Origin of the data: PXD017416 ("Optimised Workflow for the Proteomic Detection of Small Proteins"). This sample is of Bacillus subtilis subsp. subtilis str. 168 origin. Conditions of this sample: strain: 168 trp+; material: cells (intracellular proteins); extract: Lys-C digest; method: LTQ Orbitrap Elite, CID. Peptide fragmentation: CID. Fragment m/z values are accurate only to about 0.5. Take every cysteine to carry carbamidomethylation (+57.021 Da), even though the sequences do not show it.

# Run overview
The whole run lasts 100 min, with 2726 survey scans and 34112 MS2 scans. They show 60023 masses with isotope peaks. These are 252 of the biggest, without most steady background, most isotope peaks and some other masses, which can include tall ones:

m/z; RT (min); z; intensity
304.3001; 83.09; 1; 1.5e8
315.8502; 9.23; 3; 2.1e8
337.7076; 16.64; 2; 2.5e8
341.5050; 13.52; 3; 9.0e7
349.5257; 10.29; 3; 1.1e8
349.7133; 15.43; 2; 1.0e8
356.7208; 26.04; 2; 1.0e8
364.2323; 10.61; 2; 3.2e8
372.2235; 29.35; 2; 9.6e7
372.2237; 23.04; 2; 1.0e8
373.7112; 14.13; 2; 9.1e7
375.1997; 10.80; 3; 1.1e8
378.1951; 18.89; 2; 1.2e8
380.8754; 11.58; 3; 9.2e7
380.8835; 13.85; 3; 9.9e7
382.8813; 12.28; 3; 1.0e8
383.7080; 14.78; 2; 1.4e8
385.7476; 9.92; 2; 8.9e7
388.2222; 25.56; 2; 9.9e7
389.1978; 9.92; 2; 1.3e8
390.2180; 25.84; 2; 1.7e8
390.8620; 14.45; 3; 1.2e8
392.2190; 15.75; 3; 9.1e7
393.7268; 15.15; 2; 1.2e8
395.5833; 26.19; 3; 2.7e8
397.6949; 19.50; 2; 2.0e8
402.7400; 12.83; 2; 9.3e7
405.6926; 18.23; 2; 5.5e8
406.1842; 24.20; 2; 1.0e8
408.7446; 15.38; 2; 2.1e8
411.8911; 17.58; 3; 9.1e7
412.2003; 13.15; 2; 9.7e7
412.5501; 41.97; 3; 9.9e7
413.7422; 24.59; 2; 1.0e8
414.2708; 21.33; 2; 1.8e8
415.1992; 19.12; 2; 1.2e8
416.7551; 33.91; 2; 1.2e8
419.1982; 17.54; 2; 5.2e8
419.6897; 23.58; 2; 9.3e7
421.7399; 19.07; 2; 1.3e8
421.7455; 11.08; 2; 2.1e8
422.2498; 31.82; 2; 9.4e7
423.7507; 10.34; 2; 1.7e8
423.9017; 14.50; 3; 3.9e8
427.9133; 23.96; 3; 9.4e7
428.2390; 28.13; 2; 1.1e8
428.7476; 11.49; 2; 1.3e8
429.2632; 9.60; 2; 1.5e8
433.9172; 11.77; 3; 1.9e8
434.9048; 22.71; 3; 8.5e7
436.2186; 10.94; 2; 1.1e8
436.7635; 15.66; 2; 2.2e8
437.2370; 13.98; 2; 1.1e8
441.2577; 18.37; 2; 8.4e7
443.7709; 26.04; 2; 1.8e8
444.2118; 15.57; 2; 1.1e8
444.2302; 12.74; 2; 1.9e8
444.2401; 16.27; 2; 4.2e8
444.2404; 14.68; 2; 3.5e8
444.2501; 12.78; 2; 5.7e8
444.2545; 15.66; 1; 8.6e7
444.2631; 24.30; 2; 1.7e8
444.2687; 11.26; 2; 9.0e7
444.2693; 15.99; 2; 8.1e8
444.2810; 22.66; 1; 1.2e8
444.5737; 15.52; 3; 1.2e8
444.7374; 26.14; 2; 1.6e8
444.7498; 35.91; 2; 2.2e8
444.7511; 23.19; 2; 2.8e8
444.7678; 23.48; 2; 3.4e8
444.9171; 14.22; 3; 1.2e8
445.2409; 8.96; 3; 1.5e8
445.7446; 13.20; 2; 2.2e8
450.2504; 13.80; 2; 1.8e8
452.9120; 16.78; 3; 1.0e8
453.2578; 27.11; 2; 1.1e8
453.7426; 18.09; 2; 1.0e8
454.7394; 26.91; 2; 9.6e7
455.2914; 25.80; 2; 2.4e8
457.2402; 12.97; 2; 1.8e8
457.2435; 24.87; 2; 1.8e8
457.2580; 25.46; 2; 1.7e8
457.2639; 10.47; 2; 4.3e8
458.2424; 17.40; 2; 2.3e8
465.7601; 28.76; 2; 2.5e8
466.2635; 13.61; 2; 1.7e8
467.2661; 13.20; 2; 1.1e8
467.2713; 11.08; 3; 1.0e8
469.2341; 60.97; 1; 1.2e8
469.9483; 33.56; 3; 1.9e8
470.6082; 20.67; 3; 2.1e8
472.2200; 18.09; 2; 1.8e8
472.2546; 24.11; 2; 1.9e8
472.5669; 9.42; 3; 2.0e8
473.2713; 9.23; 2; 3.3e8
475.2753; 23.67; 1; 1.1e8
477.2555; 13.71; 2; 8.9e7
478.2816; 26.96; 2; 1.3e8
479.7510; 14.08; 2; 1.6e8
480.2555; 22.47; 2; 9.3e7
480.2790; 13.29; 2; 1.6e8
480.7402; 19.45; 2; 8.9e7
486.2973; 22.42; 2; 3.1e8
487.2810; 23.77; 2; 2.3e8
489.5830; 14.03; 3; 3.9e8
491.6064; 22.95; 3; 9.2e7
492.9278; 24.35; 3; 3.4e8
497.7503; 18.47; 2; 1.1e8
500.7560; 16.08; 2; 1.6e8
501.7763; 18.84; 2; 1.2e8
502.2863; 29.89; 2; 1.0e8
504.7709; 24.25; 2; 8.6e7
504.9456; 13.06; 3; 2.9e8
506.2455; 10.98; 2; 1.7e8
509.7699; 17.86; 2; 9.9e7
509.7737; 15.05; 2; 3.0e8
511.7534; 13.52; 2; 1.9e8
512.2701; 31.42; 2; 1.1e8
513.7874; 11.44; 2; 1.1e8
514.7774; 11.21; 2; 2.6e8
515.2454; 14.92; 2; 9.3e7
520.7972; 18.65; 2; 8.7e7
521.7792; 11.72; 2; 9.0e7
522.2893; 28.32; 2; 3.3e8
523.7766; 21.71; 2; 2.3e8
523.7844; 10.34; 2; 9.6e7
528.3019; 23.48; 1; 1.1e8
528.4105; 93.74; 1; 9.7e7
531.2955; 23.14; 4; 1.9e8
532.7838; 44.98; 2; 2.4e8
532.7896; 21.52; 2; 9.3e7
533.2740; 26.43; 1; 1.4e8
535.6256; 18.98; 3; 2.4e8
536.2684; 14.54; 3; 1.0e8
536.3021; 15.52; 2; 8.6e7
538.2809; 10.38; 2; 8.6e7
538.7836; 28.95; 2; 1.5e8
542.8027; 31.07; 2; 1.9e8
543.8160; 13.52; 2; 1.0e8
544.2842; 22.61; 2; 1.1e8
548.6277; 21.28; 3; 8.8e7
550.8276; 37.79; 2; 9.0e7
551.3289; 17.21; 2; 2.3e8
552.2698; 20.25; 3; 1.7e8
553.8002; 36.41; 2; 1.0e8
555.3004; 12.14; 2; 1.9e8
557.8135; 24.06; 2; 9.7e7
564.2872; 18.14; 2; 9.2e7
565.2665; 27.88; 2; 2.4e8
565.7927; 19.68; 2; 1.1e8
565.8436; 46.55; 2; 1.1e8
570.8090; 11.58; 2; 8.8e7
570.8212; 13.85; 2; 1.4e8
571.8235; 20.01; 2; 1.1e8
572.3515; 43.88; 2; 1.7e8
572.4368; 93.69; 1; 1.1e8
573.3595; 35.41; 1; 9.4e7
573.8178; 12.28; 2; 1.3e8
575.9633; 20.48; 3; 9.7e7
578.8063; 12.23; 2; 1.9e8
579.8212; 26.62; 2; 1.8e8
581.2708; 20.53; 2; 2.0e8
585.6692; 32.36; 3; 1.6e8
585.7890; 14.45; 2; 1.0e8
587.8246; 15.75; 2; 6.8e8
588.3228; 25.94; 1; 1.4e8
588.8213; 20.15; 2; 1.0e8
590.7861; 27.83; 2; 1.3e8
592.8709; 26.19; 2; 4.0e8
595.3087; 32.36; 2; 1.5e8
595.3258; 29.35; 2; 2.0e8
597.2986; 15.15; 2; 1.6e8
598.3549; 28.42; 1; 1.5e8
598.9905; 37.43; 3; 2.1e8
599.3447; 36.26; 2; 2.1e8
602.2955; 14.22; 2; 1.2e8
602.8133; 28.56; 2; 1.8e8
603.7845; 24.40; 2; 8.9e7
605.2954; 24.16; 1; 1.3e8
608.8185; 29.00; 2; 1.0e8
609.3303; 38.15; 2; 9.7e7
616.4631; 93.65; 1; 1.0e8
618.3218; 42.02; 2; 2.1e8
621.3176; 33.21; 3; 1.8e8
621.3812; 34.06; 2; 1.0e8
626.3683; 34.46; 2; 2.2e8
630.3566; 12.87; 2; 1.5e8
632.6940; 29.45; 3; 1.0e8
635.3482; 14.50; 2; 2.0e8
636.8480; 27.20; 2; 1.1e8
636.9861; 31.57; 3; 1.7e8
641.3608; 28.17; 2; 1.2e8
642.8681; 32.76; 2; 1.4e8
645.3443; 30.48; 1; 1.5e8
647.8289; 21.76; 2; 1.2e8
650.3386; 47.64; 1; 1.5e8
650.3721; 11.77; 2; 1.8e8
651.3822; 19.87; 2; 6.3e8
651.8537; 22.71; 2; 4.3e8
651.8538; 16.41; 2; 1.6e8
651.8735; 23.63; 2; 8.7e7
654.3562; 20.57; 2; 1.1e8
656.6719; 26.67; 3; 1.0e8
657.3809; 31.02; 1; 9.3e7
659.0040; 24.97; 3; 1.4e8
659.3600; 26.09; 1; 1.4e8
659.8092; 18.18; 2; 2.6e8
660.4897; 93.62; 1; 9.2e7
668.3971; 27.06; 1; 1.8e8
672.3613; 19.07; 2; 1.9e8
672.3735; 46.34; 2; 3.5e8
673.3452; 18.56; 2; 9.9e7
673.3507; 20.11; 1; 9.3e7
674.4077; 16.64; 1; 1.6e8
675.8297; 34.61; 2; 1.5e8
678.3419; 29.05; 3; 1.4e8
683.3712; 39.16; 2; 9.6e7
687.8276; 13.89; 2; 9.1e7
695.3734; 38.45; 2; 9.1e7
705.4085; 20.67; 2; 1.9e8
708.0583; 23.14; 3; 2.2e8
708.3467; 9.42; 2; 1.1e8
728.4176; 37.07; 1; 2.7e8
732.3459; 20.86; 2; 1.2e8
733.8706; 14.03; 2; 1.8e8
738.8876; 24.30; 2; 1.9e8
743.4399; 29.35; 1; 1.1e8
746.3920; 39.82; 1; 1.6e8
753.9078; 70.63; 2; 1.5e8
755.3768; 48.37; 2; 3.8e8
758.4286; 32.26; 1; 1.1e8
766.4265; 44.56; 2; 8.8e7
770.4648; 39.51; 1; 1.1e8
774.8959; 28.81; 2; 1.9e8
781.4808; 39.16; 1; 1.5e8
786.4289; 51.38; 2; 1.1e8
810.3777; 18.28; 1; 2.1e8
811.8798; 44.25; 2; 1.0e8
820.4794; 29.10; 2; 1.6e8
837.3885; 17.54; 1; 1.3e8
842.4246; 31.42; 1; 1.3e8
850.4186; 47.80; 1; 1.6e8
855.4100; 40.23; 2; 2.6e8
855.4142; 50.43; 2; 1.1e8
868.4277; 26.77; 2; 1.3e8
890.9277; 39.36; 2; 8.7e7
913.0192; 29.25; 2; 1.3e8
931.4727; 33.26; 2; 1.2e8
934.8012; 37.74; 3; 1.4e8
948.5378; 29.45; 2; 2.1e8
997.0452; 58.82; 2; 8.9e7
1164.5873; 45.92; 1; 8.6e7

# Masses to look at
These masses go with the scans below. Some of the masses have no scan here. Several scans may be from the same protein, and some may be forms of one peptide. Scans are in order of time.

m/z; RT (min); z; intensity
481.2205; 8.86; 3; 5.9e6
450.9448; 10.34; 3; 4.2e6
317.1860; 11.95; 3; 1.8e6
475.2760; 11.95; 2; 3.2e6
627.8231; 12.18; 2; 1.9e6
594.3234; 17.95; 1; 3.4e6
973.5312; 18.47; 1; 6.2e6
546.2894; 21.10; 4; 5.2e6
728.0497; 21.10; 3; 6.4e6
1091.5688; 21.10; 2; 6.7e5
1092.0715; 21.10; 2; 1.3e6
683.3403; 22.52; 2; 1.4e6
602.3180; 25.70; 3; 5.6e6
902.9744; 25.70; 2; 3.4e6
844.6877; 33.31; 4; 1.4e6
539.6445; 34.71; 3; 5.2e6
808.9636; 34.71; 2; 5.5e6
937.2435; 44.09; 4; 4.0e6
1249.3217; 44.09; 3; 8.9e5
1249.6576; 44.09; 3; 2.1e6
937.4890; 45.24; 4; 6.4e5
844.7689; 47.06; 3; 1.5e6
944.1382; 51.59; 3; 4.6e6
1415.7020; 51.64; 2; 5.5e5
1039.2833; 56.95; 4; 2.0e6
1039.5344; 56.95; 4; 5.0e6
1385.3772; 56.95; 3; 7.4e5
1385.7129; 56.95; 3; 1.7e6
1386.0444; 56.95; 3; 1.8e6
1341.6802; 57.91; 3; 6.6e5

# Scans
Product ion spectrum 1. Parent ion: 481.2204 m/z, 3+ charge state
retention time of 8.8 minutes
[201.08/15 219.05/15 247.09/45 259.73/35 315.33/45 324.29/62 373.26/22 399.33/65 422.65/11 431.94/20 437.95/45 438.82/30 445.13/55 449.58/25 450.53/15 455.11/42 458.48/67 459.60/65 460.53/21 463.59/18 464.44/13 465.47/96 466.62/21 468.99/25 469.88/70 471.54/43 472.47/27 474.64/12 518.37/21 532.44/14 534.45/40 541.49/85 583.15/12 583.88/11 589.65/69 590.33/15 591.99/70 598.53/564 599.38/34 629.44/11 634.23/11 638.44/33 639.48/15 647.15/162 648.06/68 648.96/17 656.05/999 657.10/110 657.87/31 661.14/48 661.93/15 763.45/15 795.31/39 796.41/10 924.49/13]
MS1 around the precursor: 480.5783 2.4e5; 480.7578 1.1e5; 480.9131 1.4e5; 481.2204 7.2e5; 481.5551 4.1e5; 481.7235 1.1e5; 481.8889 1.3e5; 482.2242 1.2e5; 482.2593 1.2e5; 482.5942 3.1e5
Annotation: 518.37 = y4, 259.73 = y4^2, 324.29 = y5^2 +E, 541.49 = y8^2 +YRD, 598.53 = y9^2 +N, 656.05 = y10^2 +D, 247.09 = b2 +MD, 795.31 = b6, 647.15 = y5 or y10-H2O^2, 796.41 = b6+i
Rank 1: MDNYRDENRTK
Confidence in the match: 99%
Source protein: Serine protease Do-like HtrA (htrA, O34358)

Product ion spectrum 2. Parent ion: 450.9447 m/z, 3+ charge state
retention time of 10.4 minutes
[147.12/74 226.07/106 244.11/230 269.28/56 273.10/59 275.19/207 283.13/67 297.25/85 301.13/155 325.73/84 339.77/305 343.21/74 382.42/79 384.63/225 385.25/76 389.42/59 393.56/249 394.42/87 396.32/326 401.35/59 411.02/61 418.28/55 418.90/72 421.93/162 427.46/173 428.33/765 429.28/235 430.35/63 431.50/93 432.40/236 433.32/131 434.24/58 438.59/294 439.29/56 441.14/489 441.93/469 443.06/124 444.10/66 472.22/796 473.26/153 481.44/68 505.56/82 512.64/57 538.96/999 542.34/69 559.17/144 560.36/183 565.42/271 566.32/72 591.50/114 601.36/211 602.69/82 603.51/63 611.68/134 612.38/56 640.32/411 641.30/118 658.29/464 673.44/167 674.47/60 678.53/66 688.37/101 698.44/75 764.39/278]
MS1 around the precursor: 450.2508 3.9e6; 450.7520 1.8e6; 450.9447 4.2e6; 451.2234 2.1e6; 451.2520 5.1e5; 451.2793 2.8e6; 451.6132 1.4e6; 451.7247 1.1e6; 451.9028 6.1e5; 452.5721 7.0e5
Annotation: 147.12 = y1 +K, 275.19 = y2 +K, 560.36 = y5 +VAD, 673.44 = y6 +L, 428.33 = b4, 565.42 = b5 +H, 283.13 = b5^2, 678.53 = b6 +I, 339.77 = b6^2, 396.32 = b7^2 +L, 481.44 = b9^2 +VA, 538.96 = b10^2 +D, 542.34 = y5-H2O, 429.28 = b4+i, 566.32 = b5+i, 674.47 = y6+i
Rank 1: IRASHILVADKK
Confidence in the match: 99%
Source protein: Foldase protein PrsA (prsA, P24327)

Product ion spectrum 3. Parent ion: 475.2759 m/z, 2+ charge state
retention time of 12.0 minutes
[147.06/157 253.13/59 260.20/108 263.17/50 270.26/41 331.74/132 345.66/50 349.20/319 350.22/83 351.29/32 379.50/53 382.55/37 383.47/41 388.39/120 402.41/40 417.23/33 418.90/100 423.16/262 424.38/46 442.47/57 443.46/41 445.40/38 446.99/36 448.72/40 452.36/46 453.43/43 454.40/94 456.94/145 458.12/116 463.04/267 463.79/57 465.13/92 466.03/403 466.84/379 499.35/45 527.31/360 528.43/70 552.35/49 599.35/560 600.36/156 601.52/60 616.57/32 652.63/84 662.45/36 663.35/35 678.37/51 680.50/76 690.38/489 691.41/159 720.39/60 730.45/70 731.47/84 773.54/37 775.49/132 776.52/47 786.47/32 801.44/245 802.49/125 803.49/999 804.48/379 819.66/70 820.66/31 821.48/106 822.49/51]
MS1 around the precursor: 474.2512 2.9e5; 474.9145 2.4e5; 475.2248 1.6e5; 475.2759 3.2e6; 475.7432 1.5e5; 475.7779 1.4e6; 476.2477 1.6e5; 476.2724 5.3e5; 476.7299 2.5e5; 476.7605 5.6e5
Annotation: 147.06 = y1 +K, 260.20 = y2 +L, 423.16 = y3 +Y, 552.35 = y4 +E, 680.50 = y5 +Q, 418.90 = y6^2 +R, 270.26 = b2 +LR, 527.31 = b4 +QE, 690.38 = b5 +Y, 803.49 = b6 +L, 331.74 = y5-H2O^2, 253.13 = b2-NH3, 786.47 = b6-NH3, 499.35 = a4, 775.49 = a6, 466.03 = p-H2O^2, 528.43 = b4+i, 691.41 = b5+i, 804.48 = b6+i
Rank 1: LRQEYLK
Confidence in the match: 99%
Source protein: UPF0291 protein YnzC (ynzC, O31818)

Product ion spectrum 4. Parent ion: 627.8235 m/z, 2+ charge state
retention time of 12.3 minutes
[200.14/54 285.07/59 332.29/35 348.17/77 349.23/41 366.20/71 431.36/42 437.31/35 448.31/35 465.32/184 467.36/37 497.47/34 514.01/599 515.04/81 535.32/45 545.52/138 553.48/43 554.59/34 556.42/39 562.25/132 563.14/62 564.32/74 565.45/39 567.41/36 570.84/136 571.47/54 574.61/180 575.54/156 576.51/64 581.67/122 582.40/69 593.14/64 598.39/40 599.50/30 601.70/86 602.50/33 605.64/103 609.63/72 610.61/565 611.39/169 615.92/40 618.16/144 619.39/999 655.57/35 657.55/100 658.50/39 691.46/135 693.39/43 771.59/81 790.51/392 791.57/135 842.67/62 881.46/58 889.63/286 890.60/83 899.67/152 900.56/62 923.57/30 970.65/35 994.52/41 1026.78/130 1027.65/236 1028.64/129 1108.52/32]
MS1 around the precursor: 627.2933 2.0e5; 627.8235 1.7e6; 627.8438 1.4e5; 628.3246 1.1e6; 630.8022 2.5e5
Annotation: 691.46 = y7, 790.51 = y8 +V, 889.63 = y9 +V, 1026.78 = y10 +H, 514.01 = y10^2, 570.84 = y11^2 +N, 366.20 = b3 +NNH, 465.32 = b4 +V, 564.32 = b5 +V, 693.39 = b6 +E, 1108.52 = b11, 348.17 = b3-H2O, 448.31 = b4-NH3, 437.31 = a4, 791.57 = y8+i, 890.60 = y9+i
Rank 1: NNHVVEGASSLK
Confidence in the match: 99%
Source protein: Serine protease Do-like HtrA (htrA, O34358)

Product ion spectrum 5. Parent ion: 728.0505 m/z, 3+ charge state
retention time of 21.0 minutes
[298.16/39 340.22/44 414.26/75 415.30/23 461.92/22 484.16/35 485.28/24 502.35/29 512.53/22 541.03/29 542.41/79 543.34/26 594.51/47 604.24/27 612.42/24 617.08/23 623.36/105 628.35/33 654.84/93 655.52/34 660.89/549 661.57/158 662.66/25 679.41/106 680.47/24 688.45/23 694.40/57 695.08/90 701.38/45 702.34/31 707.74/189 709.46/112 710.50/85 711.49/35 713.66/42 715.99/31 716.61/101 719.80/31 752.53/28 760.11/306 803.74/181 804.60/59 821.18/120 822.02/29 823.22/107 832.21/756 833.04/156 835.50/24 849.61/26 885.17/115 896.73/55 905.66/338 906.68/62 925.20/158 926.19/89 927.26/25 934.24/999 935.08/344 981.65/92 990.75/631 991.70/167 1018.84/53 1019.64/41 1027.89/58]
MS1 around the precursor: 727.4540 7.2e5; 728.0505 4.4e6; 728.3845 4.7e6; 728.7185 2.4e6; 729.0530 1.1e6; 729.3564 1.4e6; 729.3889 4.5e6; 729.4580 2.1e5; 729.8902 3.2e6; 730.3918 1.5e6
Annotation: 414.26 = y4, 542.41 = y6 +GA, 679.41 = y7 +H, 835.50 = y9 +GV, 512.53 = y11^2 +TS, 541.03 = y12^2 +G, 760.11 = y16^2, 803.74 = y17^2 +S, 832.21 = y18^2 +G, 905.66 = y19^2 +F, 934.24 = y20^2 +G, 623.36 = y20^3, 990.75 = y21^2 +I, 660.89 = y21^3, 752.53 = b16^2, 821.18 = b17^2 +H, 849.61 = b18^2 +G, 885.17 = b19^2 +A, 298.16 = b3-H2O, 502.35 = b5-H2O, 415.30 = y4+i, 543.34 = y6+i, 680.47 = y7+i
Rank 1: TTIGFGSPNRAGTSGVHGAPLGK
Confidence in the match: 99%
Source protein: Transketolase (tkt, P45694)

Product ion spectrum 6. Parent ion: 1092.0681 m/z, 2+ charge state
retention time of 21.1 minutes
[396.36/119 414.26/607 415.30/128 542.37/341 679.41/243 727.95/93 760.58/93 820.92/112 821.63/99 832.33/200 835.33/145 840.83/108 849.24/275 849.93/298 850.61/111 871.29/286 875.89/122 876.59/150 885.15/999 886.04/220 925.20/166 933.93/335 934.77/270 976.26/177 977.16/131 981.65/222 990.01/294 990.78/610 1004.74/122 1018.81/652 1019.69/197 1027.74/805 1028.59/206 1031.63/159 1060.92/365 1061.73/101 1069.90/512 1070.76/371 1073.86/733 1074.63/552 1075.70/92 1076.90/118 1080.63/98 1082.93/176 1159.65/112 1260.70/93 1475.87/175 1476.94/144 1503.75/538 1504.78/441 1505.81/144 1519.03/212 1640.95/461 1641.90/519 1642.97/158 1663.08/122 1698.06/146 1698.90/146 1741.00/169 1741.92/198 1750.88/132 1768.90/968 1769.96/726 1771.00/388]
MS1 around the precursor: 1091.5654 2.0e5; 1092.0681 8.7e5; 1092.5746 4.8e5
Annotation: 414.26 = y4, 542.37 = y6 +GA, 679.41 = y7 +H, 1080.63 = y12, 990.78 = y21^2, 1031.63 = b10, 1159.65 = b12 +AG, 1260.70 = b13 +T, 1503.75 = b16 +SGV, 1640.95 = b17 +H, 820.92 = b17^2, 1768.90 = b19 +GA, 885.15 = b19^2, 1018.81 = b22^2 +PLG, 396.36 = y4-H2O, 1750.88 = b19-H2O, 415.30 = y4+i, 1504.78 = b16+i, 1641.90 = b17+i, 1769.96 = b19+i
Rank 1: TTIGFGSPNRAGTSGVHGAPLGK via the M+1 peak
Confidence in the match: 90%
Source protein: Transketolase (tkt, P45694)

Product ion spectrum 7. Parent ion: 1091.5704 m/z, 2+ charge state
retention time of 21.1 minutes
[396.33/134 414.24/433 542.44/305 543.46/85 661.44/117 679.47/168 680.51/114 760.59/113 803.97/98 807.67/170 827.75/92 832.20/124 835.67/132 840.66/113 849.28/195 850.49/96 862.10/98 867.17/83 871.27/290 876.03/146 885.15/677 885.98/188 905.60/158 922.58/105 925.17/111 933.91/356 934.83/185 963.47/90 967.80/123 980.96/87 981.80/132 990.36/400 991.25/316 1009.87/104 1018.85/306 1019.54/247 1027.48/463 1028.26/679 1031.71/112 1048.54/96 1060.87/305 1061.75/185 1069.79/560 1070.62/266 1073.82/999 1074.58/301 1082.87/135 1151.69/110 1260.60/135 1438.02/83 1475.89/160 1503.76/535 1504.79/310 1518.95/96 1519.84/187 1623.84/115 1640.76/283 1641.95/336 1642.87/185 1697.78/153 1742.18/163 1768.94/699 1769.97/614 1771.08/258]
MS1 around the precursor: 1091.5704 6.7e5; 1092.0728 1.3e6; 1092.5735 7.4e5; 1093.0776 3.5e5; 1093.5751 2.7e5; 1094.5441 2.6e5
Same neutral mass as scan 5, at another charge and at about the same time. The peaks in common include that scan's b19^2, y4, y6, y7, y9 and y18^2.
Annotation: 414.24 = y4, 542.44 = y6 +GA, 679.47 = y7 +H, 835.67 = y9 +GV, 922.58 = y10 +S, 1151.69 = y13 +AGT, 1518.95 = y16 +PNR, 832.20 = y18^2 +GS, 1031.71 = b10, 1260.60 = b13 +AGT, 1503.76 = b16 +SGV, 1640.76 = b17 +H, 1697.78 = b18 +G, 1768.94 = b19 +A, 885.15 = b19^2, 1018.85 = b22^2 +PLG, 396.33 = y4-H2O, 661.44 = y7-H2O, 1623.84 = b17-NH3, 905.60 = y19^2 or y10-NH3, 933.91 = y20^2 or b20^2, 990.36 = y21^2 or b21^2, 1082.87 = p-H2O^2, 543.46 = y6+i, 1504.79 = b16+i, 1641.95 = b17+i, 1769.97 = b19+i
Rank 1: TTIGFGSPNRAGTSGVHGAPLGK
Confidence in the match: 99%
Source protein: Transketolase (tkt, P45694)

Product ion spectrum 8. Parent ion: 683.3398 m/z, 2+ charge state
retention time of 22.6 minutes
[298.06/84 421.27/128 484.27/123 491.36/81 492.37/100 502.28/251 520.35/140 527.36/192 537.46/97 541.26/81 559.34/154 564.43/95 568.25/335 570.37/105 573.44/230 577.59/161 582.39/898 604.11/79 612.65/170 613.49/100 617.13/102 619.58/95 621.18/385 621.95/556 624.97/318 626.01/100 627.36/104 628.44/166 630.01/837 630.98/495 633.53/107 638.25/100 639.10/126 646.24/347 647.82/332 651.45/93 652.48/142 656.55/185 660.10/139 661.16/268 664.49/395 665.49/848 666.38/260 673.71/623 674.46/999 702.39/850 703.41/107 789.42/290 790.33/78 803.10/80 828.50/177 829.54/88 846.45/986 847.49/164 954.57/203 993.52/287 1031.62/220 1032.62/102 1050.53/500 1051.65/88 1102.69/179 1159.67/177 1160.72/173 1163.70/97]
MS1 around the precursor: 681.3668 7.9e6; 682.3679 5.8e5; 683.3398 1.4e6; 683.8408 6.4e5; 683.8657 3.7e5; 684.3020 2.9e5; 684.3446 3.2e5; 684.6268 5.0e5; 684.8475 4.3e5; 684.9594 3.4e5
Annotation: 491.36 = y5, 702.39 = y7 +PN, 789.42 = y8 +S, 846.45 = y9 +G, 993.52 = y10 +F, 1050.53 = y11 +G, 1163.70 = y12 +I, 582.39 = y12^2, 520.35 = b5, 664.49 = b7 +GS, 1031.62 = b10 +PNR, 1102.69 = b11 +A, 1159.67 = b12 +G, 502.28 = b5-H2O, 559.34 = b6-H2O, 492.37 = a5, 674.46 = p-H2O^2, 703.41 = y7+i, 790.33 = y8+i, 847.49 = y9+i, 1032.62 = b10+i, 1051.65 = y11+i
Rank 1: TTIGFGSPNRAGTS
Confidence in the match: 99%
Source protein: Transketolase (tkt, P45694)

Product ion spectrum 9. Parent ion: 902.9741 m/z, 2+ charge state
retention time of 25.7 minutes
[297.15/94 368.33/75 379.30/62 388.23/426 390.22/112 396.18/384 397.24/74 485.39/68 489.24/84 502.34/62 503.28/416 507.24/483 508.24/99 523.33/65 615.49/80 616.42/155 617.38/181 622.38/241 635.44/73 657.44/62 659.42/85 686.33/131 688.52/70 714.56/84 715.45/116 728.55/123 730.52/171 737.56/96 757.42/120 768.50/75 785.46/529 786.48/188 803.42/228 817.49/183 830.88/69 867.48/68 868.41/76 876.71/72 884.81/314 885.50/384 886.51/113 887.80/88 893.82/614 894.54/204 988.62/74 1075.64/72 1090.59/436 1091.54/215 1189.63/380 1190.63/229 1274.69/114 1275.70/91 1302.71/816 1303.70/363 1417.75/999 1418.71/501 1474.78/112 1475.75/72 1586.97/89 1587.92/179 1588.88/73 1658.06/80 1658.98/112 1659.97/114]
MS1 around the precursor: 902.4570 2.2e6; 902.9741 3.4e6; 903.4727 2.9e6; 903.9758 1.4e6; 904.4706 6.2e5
Annotation: 388.23 = y4, 616.42 = y6 +LN(+0.98), 715.45 = y7 +V, 988.62 = y10 +SGE, 1075.64 = y11 +S, 1302.71 = y13 +RA, 830.88 = y17^2, 659.42 = b7, 730.52 = b8 +A, 817.49 = b9 +S, 1090.59 = b12 +SGE, 1189.63 = b13 +V, 1417.75 = b15 +LN(+0.98), 1474.78 = b16 +G, 1587.92 = b17 +L, 1658.98 = b18 +A, 1274.69 = a14, 503.28 = b6 or y5, 893.82 = p-H2O^2, 1091.54 = b12+i, 1190.63 = b13+i, 1303.70 = y13+i, 1418.71 = b15+i, 1475.75 = b16+i, 1588.88 = b17+i, 1659.97 = b18+i
Rank 1: GSSLASRASSGEVLN(+0.98)GLAK
Confidence in the match: 95%
Source protein: Transketolase (tkt, P45694)

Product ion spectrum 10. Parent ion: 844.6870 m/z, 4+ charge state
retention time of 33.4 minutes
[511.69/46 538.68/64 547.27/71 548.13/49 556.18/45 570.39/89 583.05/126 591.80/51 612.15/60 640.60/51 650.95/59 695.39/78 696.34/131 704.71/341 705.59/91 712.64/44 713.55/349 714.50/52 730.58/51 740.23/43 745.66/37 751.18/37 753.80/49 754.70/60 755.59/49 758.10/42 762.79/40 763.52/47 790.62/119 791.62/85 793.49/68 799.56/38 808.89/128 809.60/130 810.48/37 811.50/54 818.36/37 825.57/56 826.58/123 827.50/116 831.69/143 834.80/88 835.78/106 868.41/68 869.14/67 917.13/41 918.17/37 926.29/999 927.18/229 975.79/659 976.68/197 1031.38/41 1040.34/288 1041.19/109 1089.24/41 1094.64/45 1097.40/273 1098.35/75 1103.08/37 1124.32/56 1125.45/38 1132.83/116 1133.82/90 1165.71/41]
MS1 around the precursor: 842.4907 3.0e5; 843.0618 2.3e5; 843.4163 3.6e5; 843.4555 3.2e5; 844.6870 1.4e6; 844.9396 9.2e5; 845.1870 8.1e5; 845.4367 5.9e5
Annotation: 790.62 = y13^2, 926.29 = y16^2 +N(+0.98)GV, 975.79 = y17^2 +V, 1097.40 = y19^2 +NE, 1132.83 = y20^2 +A, 713.55 = b13^2, 570.39 = y9^2 or a5
Rank 1: QESPRLVETAANEVN(+0.98)GVILVDHNERQQSIK via the M+1 peak
Confidence in the match: 70%
Source protein: Manganese-dependent inorganic pyrophosphatase (ppaC, P37487), if the peptide is right

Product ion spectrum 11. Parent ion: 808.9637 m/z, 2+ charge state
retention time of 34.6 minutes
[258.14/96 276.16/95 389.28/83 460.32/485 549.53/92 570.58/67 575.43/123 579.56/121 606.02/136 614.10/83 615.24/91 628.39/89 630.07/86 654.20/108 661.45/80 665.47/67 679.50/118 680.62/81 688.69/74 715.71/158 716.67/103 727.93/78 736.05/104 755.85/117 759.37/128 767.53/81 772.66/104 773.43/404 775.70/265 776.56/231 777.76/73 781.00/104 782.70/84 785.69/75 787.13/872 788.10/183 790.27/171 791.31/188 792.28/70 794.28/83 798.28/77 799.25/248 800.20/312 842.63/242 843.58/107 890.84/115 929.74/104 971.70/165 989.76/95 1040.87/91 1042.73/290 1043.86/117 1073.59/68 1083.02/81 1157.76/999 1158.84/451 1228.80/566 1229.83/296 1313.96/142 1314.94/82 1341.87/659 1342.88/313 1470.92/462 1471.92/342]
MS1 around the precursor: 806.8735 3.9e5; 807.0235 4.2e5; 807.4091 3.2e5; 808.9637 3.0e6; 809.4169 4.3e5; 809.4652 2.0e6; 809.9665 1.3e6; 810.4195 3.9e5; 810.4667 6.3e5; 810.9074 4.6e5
Annotation: 276.16 = y2 +EK, 389.28 = y3 +I, 460.32 = y4 +A, 575.43 = y5 +D, 989.76 = y9, 630.07 = y11^2 +IR, 258.14 = b3 +SVA, 628.39 = b6 +TIR, 842.63 = b8 +TL, 929.74 = b9 +S, 1042.73 = b10 +I, 1157.76 = b11 +D, 579.56 = b11^2, 1228.80 = b12 +A, 1341.87 = b13 +I, 1470.92 = b14 +E, 736.05 = b14^2, 570.58 = b11-H2O^2, 800.20 = p-H2O^2, 843.58 = b8+i, 1043.86 = b10+i, 1158.84 = b11+i, 1229.83 = b12+i, 1342.88 = b13+i, 1471.92 = b14+i
Rank 1: SVATIRTLSIDAIEK
Confidence in the match: 99%
Source protein: Transketolase (tkt, P45694)

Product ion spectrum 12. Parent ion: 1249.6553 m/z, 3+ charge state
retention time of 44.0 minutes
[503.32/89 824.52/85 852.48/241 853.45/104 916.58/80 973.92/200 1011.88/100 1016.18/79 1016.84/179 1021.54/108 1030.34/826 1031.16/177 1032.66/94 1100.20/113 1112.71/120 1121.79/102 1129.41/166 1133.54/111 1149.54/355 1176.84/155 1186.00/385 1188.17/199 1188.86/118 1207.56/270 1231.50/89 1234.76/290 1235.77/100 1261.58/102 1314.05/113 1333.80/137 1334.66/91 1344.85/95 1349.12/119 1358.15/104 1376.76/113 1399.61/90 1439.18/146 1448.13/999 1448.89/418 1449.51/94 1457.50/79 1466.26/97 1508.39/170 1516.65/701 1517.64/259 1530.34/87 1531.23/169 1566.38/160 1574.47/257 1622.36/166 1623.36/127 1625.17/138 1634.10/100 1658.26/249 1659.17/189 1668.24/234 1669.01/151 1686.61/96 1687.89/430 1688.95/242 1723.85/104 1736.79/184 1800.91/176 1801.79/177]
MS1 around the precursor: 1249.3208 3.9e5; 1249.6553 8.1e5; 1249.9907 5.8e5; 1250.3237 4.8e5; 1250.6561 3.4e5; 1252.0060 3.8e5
Annotation: 503.32 = y5, 1032.66 = y10, 1133.54 = y11 +T, 1261.58 = y12 +Q, 1376.76 = y13 +D, 1687.89 = y16 +PTI, 1207.56 = y22^2, 1314.05 = y24^2 +LV, 1448.13 = y27^2 +PTA, 1516.65 = y28^2 +H, 1011.88 = y28^3, 1574.47 = y29^2 +D, 1625.17 = y30^2 +T, 852.48 = b8, 1121.79 = b11 +PTA, 1234.76 = b12 +L, 1333.80 = b13 +V, 916.58 = b17^2, 973.92 = b18^2 +N(+0.98), 1030.34 = b19^2 +L, 1186.00 = b22^2 +PTI, 1358.15 = b25^2 +DQT, 1466.26 = b27^2 +SE, 1531.23 = b28^2 +E, 1566.38 = b29^2 +A, 1658.26 = b31^2 +LA, 1736.79 = b33^2 +GV, 1149.54 = y32-H2O^3, 1457.50 = b27-H2O^2, 1349.12 = y25^2 or b25-H2O^2, 1800.91 = y17 or b34^2, 853.45 = b8+i, 1235.77 = b12+i, 1334.66 = b13+i, 1688.95 = y16+i
Rank 1: LAVQSTDHPTALVLTRQN(+0.98)LPTIDQTSEEALAGVEK
Confidence in the match: 45%
Could also be: LAVQSTDHPTALVLTRQ(+0.98)NLPTIDQTSEEALAGVEK (40%)
The site of the modification is ambiguous.
Source protein: Transketolase (tkt, P45694)

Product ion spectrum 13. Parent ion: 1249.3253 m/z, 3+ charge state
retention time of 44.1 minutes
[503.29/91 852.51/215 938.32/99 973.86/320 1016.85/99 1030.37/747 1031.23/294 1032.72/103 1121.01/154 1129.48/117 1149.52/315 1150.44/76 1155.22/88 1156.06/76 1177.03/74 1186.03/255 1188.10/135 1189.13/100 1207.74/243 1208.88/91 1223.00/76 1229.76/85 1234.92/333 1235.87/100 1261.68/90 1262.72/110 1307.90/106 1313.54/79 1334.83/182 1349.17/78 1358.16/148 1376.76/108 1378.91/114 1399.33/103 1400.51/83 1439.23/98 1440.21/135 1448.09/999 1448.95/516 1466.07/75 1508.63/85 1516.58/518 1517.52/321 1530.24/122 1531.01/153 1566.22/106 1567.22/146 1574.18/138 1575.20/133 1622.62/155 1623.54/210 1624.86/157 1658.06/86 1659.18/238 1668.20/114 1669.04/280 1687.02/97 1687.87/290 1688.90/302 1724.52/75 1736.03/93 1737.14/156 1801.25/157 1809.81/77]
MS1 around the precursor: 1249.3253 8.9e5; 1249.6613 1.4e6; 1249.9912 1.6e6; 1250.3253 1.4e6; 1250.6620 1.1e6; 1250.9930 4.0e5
Annotation: 503.29 = y5, 1032.72 = y10, 1261.68 = y12 +QT, 1376.76 = y13 +D, 1687.87 = y16 +PTI, 1313.54 = y24^2, 1399.33 = y26^2 +TA, 1448.09 = y27^2 +P, 1516.58 = y28^2 +H, 1574.18 = y29^2 +D, 1668.20 = y31^2 +ST, 1155.22 = y32^3 +Q, 852.51 = b8, 1234.92 = b12, 973.86 = b18^2, 1030.37 = b19^2 +L, 1129.48 = b21^2 +PT, 1186.03 = b22^2 +I, 1358.16 = b25^2 +DQT, 1466.07 = b27^2 +SE, 1566.22 = b29^2 +EA, 1622.62 = b30^2 +L, 1658.06 = b31^2 +A, 1736.03 = b33^2 +GV, 1659.18 = y31-H2O^2, 1177.03 = b22-H2O^2, 1235.87 = b12+i, 1688.90 = y16+i
Rank 1: LAVQSTDHPTALVLTRQNLPTIDQTSEEALAGVEK
Confidence in the match: 99%
Source protein: Transketolase (tkt, P45694)

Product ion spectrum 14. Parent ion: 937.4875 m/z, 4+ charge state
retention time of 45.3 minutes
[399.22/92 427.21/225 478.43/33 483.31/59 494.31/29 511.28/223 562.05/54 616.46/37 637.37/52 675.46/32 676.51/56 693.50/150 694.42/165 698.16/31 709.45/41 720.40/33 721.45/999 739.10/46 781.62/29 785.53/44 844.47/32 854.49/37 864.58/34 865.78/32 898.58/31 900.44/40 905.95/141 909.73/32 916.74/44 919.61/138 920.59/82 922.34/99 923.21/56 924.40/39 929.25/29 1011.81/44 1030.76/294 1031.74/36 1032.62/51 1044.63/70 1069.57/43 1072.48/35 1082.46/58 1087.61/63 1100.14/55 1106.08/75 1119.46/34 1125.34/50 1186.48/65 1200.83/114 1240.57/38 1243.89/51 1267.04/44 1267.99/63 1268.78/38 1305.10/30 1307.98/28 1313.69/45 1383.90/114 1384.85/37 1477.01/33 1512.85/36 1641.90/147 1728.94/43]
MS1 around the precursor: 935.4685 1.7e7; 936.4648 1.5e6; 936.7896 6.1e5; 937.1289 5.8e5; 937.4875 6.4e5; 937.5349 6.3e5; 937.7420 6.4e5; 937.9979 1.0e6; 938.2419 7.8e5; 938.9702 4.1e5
Annotation: 616.46 = y6, 1032.62 = y10, 427.21 = b8^2, 1030.76 = b19^2, 1243.89 = b23^2, 1307.98 = b24^2 +Q, 905.95 = b25^3 +T, 483.31 = b5-NH3, 922.34 = a9
Rank 1: LAVQ(+0.98)STDHPTALVLTRQNLPTIDQTSEEALAGVEK
Confidence in the match: 45%
Could also be: LAVQSTDHPTALVLTRQ(+0.98)NLPTIDQTSEEALAGVEK (15%); LAVQSTDHPTALVLTRQN(+0.98)LPTIDQTSEEALAGVEK (15%)
The site of the modification is ambiguous.
Source protein: Transketolase (tkt, P45694), if the peptide is right

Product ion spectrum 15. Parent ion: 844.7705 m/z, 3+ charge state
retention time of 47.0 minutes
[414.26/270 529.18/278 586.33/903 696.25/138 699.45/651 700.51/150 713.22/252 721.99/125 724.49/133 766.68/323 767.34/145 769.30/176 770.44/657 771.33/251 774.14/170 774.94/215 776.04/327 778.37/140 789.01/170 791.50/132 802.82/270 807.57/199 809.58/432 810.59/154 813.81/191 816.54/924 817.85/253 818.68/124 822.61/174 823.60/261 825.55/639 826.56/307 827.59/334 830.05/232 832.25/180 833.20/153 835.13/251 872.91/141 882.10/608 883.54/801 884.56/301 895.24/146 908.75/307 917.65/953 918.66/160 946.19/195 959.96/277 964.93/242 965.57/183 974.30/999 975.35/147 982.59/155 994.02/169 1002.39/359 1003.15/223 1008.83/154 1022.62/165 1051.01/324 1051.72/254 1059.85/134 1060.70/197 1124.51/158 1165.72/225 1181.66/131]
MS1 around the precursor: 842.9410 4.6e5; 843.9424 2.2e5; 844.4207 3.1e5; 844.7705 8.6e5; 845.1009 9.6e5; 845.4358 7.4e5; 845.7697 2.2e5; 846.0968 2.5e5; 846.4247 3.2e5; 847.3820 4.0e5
Annotation: 414.26 = y4, 529.18 = y5 +D, 586.33 = y6 +G, 699.45 = y7 +I, 770.44 = y8 +A, 883.54 = y9 +I, 982.59 = y10 +V, 1022.62 = y20^2, 1051.01 = y21^2 +G, 1124.51 = y22^2 +F, 1181.66 = y23^2 +N, 778.37 = b8, 776.04 = b15^2, 825.55 = b16^2 +V, 882.10 = b17^2 +I, 917.65 = b18^2 +A, 974.30 = b19^2 +I, 1002.39 = b20^2 +G, 816.54 = b16-H2O^2, 872.91 = b17-H2O^2, 964.93 = y19^2 or b19-H2O^2, 700.51 = y7+i, 771.33 = y8+i, 884.56 = y9+i
Rank 1: VANFGDSSDLRTGETVIAIGDPLGK
Confidence in the match: 99%
Source protein: Serine protease Do-like HtrA (htrA, O34358)

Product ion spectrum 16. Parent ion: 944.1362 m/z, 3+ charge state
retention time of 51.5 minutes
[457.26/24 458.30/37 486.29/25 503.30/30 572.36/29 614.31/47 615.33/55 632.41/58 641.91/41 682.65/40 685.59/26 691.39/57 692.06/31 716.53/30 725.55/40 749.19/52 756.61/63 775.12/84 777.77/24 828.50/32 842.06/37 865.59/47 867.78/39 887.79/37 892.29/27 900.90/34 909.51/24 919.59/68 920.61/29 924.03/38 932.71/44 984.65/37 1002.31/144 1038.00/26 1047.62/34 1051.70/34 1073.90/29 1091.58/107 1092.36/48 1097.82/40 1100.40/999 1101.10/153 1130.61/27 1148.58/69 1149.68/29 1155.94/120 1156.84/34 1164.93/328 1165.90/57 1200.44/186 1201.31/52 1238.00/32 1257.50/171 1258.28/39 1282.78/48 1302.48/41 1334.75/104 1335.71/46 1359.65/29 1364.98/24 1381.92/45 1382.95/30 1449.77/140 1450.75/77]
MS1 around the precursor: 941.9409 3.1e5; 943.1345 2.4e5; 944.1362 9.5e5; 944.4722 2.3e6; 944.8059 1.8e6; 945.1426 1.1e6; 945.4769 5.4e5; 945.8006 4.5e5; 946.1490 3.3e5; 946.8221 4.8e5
Annotation: 457.26 = y3 +YFK, 572.36 = y4 +D, 685.59 = y5 +L, 756.61 = y6 +A, 919.59 = y7 +Y, 1047.62 = y8 +Q, 1148.58 = y9 +T, 1334.75 = y11 +GE, 1449.77 = y12 +N(+0.98), 725.55 = y12^2, 775.12 = y13^2 +V, 924.03 = y16^2 +LGQ, 1002.31 = y17^2 +R, 1051.70 = y18^2 +V, 1100.40 = y19^2 +P, 1164.93 = y20^2 +E, 1200.44 = y21^2 +A, 1257.50 = y22^2 +N, 503.30 = b5, 632.41 = b6 +E, 828.50 = b8 +PV, 984.65 = b9 +R, 1097.82 = b10 +L, 1282.78 = b12 +GQ, 641.91 = b12^2, 1381.92 = b13 +V, 749.19 = b14^2 +N(+0.98), 842.06 = b16^2 +GE, 1155.94 = y20-H2O^2, 486.29 = b5-NH3, 920.61 = y7+i, 1149.68 = y9+i, 1335.71 = y11+i, 1382.95 = b13+i, 1450.75 = y12+i
Rank 1: LGFNAEPVRLGQVN(+0.98)GETQYALDYFK
Confidence in the match: 95%
Source protein: Manganese-dependent inorganic pyrophosphatase (ppaC, P37487)

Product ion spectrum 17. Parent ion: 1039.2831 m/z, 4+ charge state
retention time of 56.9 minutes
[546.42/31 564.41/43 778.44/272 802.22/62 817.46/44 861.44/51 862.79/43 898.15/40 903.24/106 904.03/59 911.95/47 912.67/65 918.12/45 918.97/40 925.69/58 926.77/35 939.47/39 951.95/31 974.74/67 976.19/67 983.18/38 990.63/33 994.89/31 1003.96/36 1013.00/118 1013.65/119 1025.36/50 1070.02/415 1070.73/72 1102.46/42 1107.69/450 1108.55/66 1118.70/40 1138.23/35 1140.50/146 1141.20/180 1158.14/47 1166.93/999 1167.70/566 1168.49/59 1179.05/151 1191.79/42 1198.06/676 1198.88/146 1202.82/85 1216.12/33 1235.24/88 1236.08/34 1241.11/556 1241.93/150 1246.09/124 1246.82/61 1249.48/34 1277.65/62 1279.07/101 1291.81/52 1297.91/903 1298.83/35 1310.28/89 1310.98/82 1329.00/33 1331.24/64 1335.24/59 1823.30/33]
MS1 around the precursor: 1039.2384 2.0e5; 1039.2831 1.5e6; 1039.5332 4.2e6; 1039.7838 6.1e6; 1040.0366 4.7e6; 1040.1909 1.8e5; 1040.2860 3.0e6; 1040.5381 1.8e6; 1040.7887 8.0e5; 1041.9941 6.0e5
Annotation: 925.69 = y8, 861.44 = y15^2, 918.12 = y16^2 +I, 1166.93 = y21^2, 778.44 = y21^3, 1246.09 = y23^2 +SA, 1013.00 = y28^3, 1070.02 = y30^3 +GI, 1107.69 = y31^3 +L, 1140.50 = y32^3 +V, 1179.05 = y33^3 +D, 1198.06 = y34^3 +G, 1241.11 = y35^3 +E, 564.41 = b5, 1118.70 = b11, 911.95 = b18^2, 817.46 = b8-H2O, 903.24 = b18-H2O^2, 926.77 = y8+i
Rank 1: YTGLEGDVLGIDRFGASAPGETIINEYGFSVPNVVNRVK
Confidence in the match: 90%
Source protein: Transketolase (tkt, P45694)

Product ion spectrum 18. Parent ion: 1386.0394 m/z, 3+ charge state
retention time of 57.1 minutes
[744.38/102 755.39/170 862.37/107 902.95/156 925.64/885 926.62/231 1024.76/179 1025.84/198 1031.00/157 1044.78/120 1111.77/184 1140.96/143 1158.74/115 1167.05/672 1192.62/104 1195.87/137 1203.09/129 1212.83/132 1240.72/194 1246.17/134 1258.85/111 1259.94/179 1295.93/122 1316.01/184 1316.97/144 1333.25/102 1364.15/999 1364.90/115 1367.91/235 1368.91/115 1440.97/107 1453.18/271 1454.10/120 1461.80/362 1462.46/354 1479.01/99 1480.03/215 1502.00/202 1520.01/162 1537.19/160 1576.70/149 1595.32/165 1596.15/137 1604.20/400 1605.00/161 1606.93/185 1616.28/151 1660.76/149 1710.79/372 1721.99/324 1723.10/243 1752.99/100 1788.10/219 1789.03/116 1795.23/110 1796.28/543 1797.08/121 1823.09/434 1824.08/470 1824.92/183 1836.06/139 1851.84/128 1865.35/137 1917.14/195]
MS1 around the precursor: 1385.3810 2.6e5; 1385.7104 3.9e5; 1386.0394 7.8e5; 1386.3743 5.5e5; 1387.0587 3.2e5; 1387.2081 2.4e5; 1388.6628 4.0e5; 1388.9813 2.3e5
Annotation: 925.64 = y8, 1024.76 = y9 +V, 1111.77 = y10 +S, 1258.85 = y11 +F, 1316.01 = y12 +G, 1479.01 = y13 +Y, 862.37 = y15^2 +N(+0.98)E, 1836.06 = y16 +I, 1025.84 = y18^2 +TI, 1167.05 = y21^2 +PGE, 1203.09 = y22^2 +A, 1246.17 = y23^2 +S, 1461.80 = y27^2, 1604.20 = y30^2 +GID, 1710.79 = y32^2 +VL, 1140.96 = y32^3, 1796.28 = y34^2 +GD, 1823.09 = b18, 1044.78 = b21-H2O^2, 1606.93 = b31-H2O^2, 926.62 = y8+i, 1316.97 = y12+i, 1824.08 = b18+i
Rank 1: YTGLEGDVLGIDRFGASAPGETIIN(+0.98)EYGFSVPNVVNRVK via the M+1 peak
Confidence in the match: 85%
Source protein: Transketolase (tkt, P45694)

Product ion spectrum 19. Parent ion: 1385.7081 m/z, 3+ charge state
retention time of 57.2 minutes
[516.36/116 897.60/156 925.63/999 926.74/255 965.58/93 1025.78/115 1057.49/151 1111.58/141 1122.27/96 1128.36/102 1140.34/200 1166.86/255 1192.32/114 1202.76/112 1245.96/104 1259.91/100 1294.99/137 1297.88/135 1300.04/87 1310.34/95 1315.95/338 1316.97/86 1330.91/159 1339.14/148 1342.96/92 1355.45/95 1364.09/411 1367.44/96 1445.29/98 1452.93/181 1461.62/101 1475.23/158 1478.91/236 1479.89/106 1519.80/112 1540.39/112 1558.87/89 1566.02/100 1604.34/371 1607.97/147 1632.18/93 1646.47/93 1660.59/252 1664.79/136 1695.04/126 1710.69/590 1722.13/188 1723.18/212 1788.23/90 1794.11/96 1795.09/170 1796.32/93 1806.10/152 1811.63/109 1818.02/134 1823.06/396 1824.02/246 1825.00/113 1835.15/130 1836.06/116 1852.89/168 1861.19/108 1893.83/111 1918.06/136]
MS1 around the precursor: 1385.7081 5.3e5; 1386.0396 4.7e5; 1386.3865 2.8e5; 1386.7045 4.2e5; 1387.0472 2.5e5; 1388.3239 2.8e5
Annotation: 516.36 = y4, 925.63 = y8, 1111.58 = y10 +SV, 1315.95 = y12 +GF, 1478.91 = y13 +Y, 1607.97 = y14 +E, 1025.78 = y18^2, 1202.76 = y22^2, 1310.34 = y25^2 +GAS, 1604.34 = y30^2, 1710.69 = y32^2 +VL, 1861.19 = y35^2 +EGD, 1823.06 = b18, 1339.14 = b26^2, 1818.02 = y16-H2O, 1811.63 = b35-H2O^2, 1297.88 = y12-H2O or y37^3, 1664.79 = b16 or b32^2, 926.74 = y8+i, 1316.97 = y12+i, 1479.89 = y13+i, 1824.02 = b18+i
Rank 1: YTGLEGDVLGIDRFGASAPGETIIN(+0.98)EYGFSVPNVVNRVK
Confidence in the match: 85%
Source protein: Transketolase (tkt, P45694)

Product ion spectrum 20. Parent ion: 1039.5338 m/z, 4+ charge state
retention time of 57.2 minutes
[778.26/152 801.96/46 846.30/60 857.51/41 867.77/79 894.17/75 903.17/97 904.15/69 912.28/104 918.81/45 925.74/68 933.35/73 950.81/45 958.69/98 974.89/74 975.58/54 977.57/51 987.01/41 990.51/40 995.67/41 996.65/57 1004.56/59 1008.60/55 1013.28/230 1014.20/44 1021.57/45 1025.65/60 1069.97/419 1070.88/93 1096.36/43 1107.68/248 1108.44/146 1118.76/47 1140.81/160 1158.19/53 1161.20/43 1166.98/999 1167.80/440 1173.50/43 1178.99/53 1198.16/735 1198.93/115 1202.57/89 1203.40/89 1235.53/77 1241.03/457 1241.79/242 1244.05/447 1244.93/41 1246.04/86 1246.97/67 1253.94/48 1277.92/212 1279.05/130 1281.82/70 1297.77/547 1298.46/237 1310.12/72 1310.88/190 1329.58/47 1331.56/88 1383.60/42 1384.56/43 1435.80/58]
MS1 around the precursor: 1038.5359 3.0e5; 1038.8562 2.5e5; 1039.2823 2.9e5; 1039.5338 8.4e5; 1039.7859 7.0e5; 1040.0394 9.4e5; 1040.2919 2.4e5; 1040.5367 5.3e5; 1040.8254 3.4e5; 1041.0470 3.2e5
Annotation: 1166.98 = y21^2, 1202.57 = y22^2 +A, 1246.04 = y23^2 +S, 1281.82 = y24^2 +A, 1013.28 = y28^3, 1069.97 = y30^3 +GI, 1107.68 = y31^3 +L, 1140.81 = y32^3 +V, 1198.16 = y34^3 +GD, 1241.03 = y35^3 +E, 912.28 = b18^2, 1297.77 = y37^3 or y12-H2O
Rank 1: YTGLEGDVLGIDRFGASAPGETIIN(+0.98)EYGFSVPNVVNRVK
Confidence in the match: 30%
Could also be: YTGLEGDVLGIDRFGASAPGETIINEYGFSVPNVVN(+0.98)RVK (25%); YTGLEGDVLGIDRFGASAPGETIINEYGFSVPN(+0.98)VVNRVK (25%)
The site of the modification is ambiguous.
Source protein: Transketolase (tkt, P45694), if the peptide is right

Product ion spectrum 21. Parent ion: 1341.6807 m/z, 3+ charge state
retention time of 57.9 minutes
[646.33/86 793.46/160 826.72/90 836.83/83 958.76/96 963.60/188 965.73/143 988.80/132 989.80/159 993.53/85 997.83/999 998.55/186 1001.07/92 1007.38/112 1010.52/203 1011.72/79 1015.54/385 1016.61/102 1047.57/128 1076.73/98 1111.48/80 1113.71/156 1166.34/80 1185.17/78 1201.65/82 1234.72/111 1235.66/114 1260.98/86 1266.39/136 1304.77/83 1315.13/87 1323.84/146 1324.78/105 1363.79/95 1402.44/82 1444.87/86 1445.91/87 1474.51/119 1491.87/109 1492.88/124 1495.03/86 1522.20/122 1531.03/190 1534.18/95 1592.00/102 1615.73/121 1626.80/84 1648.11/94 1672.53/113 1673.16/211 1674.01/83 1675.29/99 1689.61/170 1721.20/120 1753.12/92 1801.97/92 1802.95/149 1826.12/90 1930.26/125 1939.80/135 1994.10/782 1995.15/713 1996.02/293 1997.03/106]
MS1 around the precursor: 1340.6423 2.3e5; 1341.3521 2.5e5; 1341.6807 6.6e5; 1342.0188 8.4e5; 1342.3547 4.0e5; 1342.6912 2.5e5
Annotation: 646.33 = y6, 793.46 = y7 +F, 963.60 = y9 +GL, 1076.73 = y10 +L, 1234.72 = y12 +GT, 1363.79 = y13 +E, 1491.87 = y14 +Q, 997.83 = y18^2, 1047.57 = y19^2 +V, 1534.18 = y28^2, 1113.71 = b10, 1444.87 = b13 +SML, 1673.16 = b15 +DL, 1801.97 = b16 +E, 965.73 = b17^2 +Q, 1185.17 = b21^2, 1474.51 = b26^2, 1531.03 = b27^2 +L, 1689.61 = b30^2 +GLF, 1930.26 = b17 or b35-H2O^2, 1445.91 = b13+i, 1492.88 = y14+i, 1674.01 = b15+i
Rank 1: GQIERPYIGVSMLDLEQVPQN(+0.98)YQEGTLGLFGSQLNK
Confidence in the match: 25%
Could also be: GQIERPYIGVSMLDLEQVPQ(+0.98)NYQEGTLGLFGSQLNK (20%); GQIERPYIGVSMLDLEQ(+0.98)VPQNYQEGTLGLFGSQLNK (15%); GQIERPYIGVSMLDLEQVPQNYQ(+0.98)EGTLGLFGSQLNK (15%)
The site of the modification is ambiguous.
Source protein: Serine protease Do-like HtrA (htrA, O34358), if the peptide is right

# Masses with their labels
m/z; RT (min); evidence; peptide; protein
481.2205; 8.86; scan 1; MDNYRDENRTK; htrA
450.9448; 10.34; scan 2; IRASHILVADKK; prsA
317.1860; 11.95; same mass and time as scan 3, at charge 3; LRQEYLK; ynzC
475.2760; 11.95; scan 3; LRQEYLK; ynzC
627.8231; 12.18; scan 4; NNHVVEGASSLK; htrA
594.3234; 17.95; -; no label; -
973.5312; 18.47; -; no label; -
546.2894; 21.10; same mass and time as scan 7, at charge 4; TTIGFGSPNRAGTSGVHGAPLGK; tkt
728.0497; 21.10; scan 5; TTIGFGSPNRAGTSGVHGAPLGK; tkt
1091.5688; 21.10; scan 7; TTIGFGSPNRAGTSGVHGAPLGK; tkt
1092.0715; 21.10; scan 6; TTIGFGSPNRAGTSGVHGAPLGK via the M+1 peak; tkt
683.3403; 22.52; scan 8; TTIGFGSPNRAGTS; tkt
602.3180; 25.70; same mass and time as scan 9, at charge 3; GSSLASRASSGEVLN(+0.98)GLAK; tkt
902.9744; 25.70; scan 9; GSSLASRASSGEVLN(+0.98)GLAK; tkt
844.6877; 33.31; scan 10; QESPRLVETAANEVN(+0.98)GVILVDHNERQQSIK via the M+1 peak (uncertain); ppaC, if the peptide is right
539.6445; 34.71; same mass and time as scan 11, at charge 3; SVATIRTLSIDAIEK; tkt
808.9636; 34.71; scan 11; SVATIRTLSIDAIEK; tkt
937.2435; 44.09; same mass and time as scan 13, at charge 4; LAVQSTDHPTALVLTRQNLPTIDQTSEEALAGVEK; tkt
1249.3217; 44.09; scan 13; LAVQSTDHPTALVLTRQNLPTIDQTSEEALAGVEK; tkt
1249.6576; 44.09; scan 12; LAVQSTDHPTALVLTRQN(+0.98)LPTIDQTSEEALAGVEK (site uncertain); tkt
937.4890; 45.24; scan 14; LAVQ(+0.98)STDHPTALVLTRQNLPTIDQTSEEALAGVEK (only a guess); tkt, if the peptide is right
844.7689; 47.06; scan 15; VANFGDSSDLRTGETVIAIGDPLGK; htrA
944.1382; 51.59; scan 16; LGFNAEPVRLGQVN(+0.98)GETQYALDYFK; ppaC
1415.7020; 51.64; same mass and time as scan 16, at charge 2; LGFNAEPVRLGQVN(+0.98)GETQYALDYFK; ppaC
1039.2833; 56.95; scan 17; YTGLEGDVLGIDRFGASAPGETIINEYGFSVPNVVNRVK; tkt
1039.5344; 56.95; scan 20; YTGLEGDVLGIDRFGASAPGETIIN(+0.98)EYGFSVPNVVNRVK (only a guess); tkt, if the peptide is right
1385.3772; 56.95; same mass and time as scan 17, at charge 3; YTGLEGDVLGIDRFGASAPGETIINEYGFSVPNVVNRVK; tkt
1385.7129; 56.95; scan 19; YTGLEGDVLGIDRFGASAPGETIIN(+0.98)EYGFSVPNVVNRVK; tkt
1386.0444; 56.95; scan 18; YTGLEGDVLGIDRFGASAPGETIIN(+0.98)EYGFSVPNVVNRVK via the M+1 peak; tkt
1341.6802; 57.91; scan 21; GQIERPYIGVSMLDLEQVPQN(+0.98)YQEGTLGLFGSQLNK (only a guess); htrA, if the peptide is right

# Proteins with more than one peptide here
- Scans 1, 4 and 15: 3 peptides of Serine protease Do-like HtrA (htrA, O34358). These scans cover residues 1-11, 177-188 and 223-247 of its 449 residues. Scan 21 may belong here too.
- Scans 5, 6, 7, 8, 9, 11, 12, 13, 17, 18 and 19: 6 peptides of Transketolase (tkt, P45694). These scans cover residues 8-22, 246-268, 351-369, 505-539 and 624-662 of its 667 residues. Scans 14 and 20 may belong here too.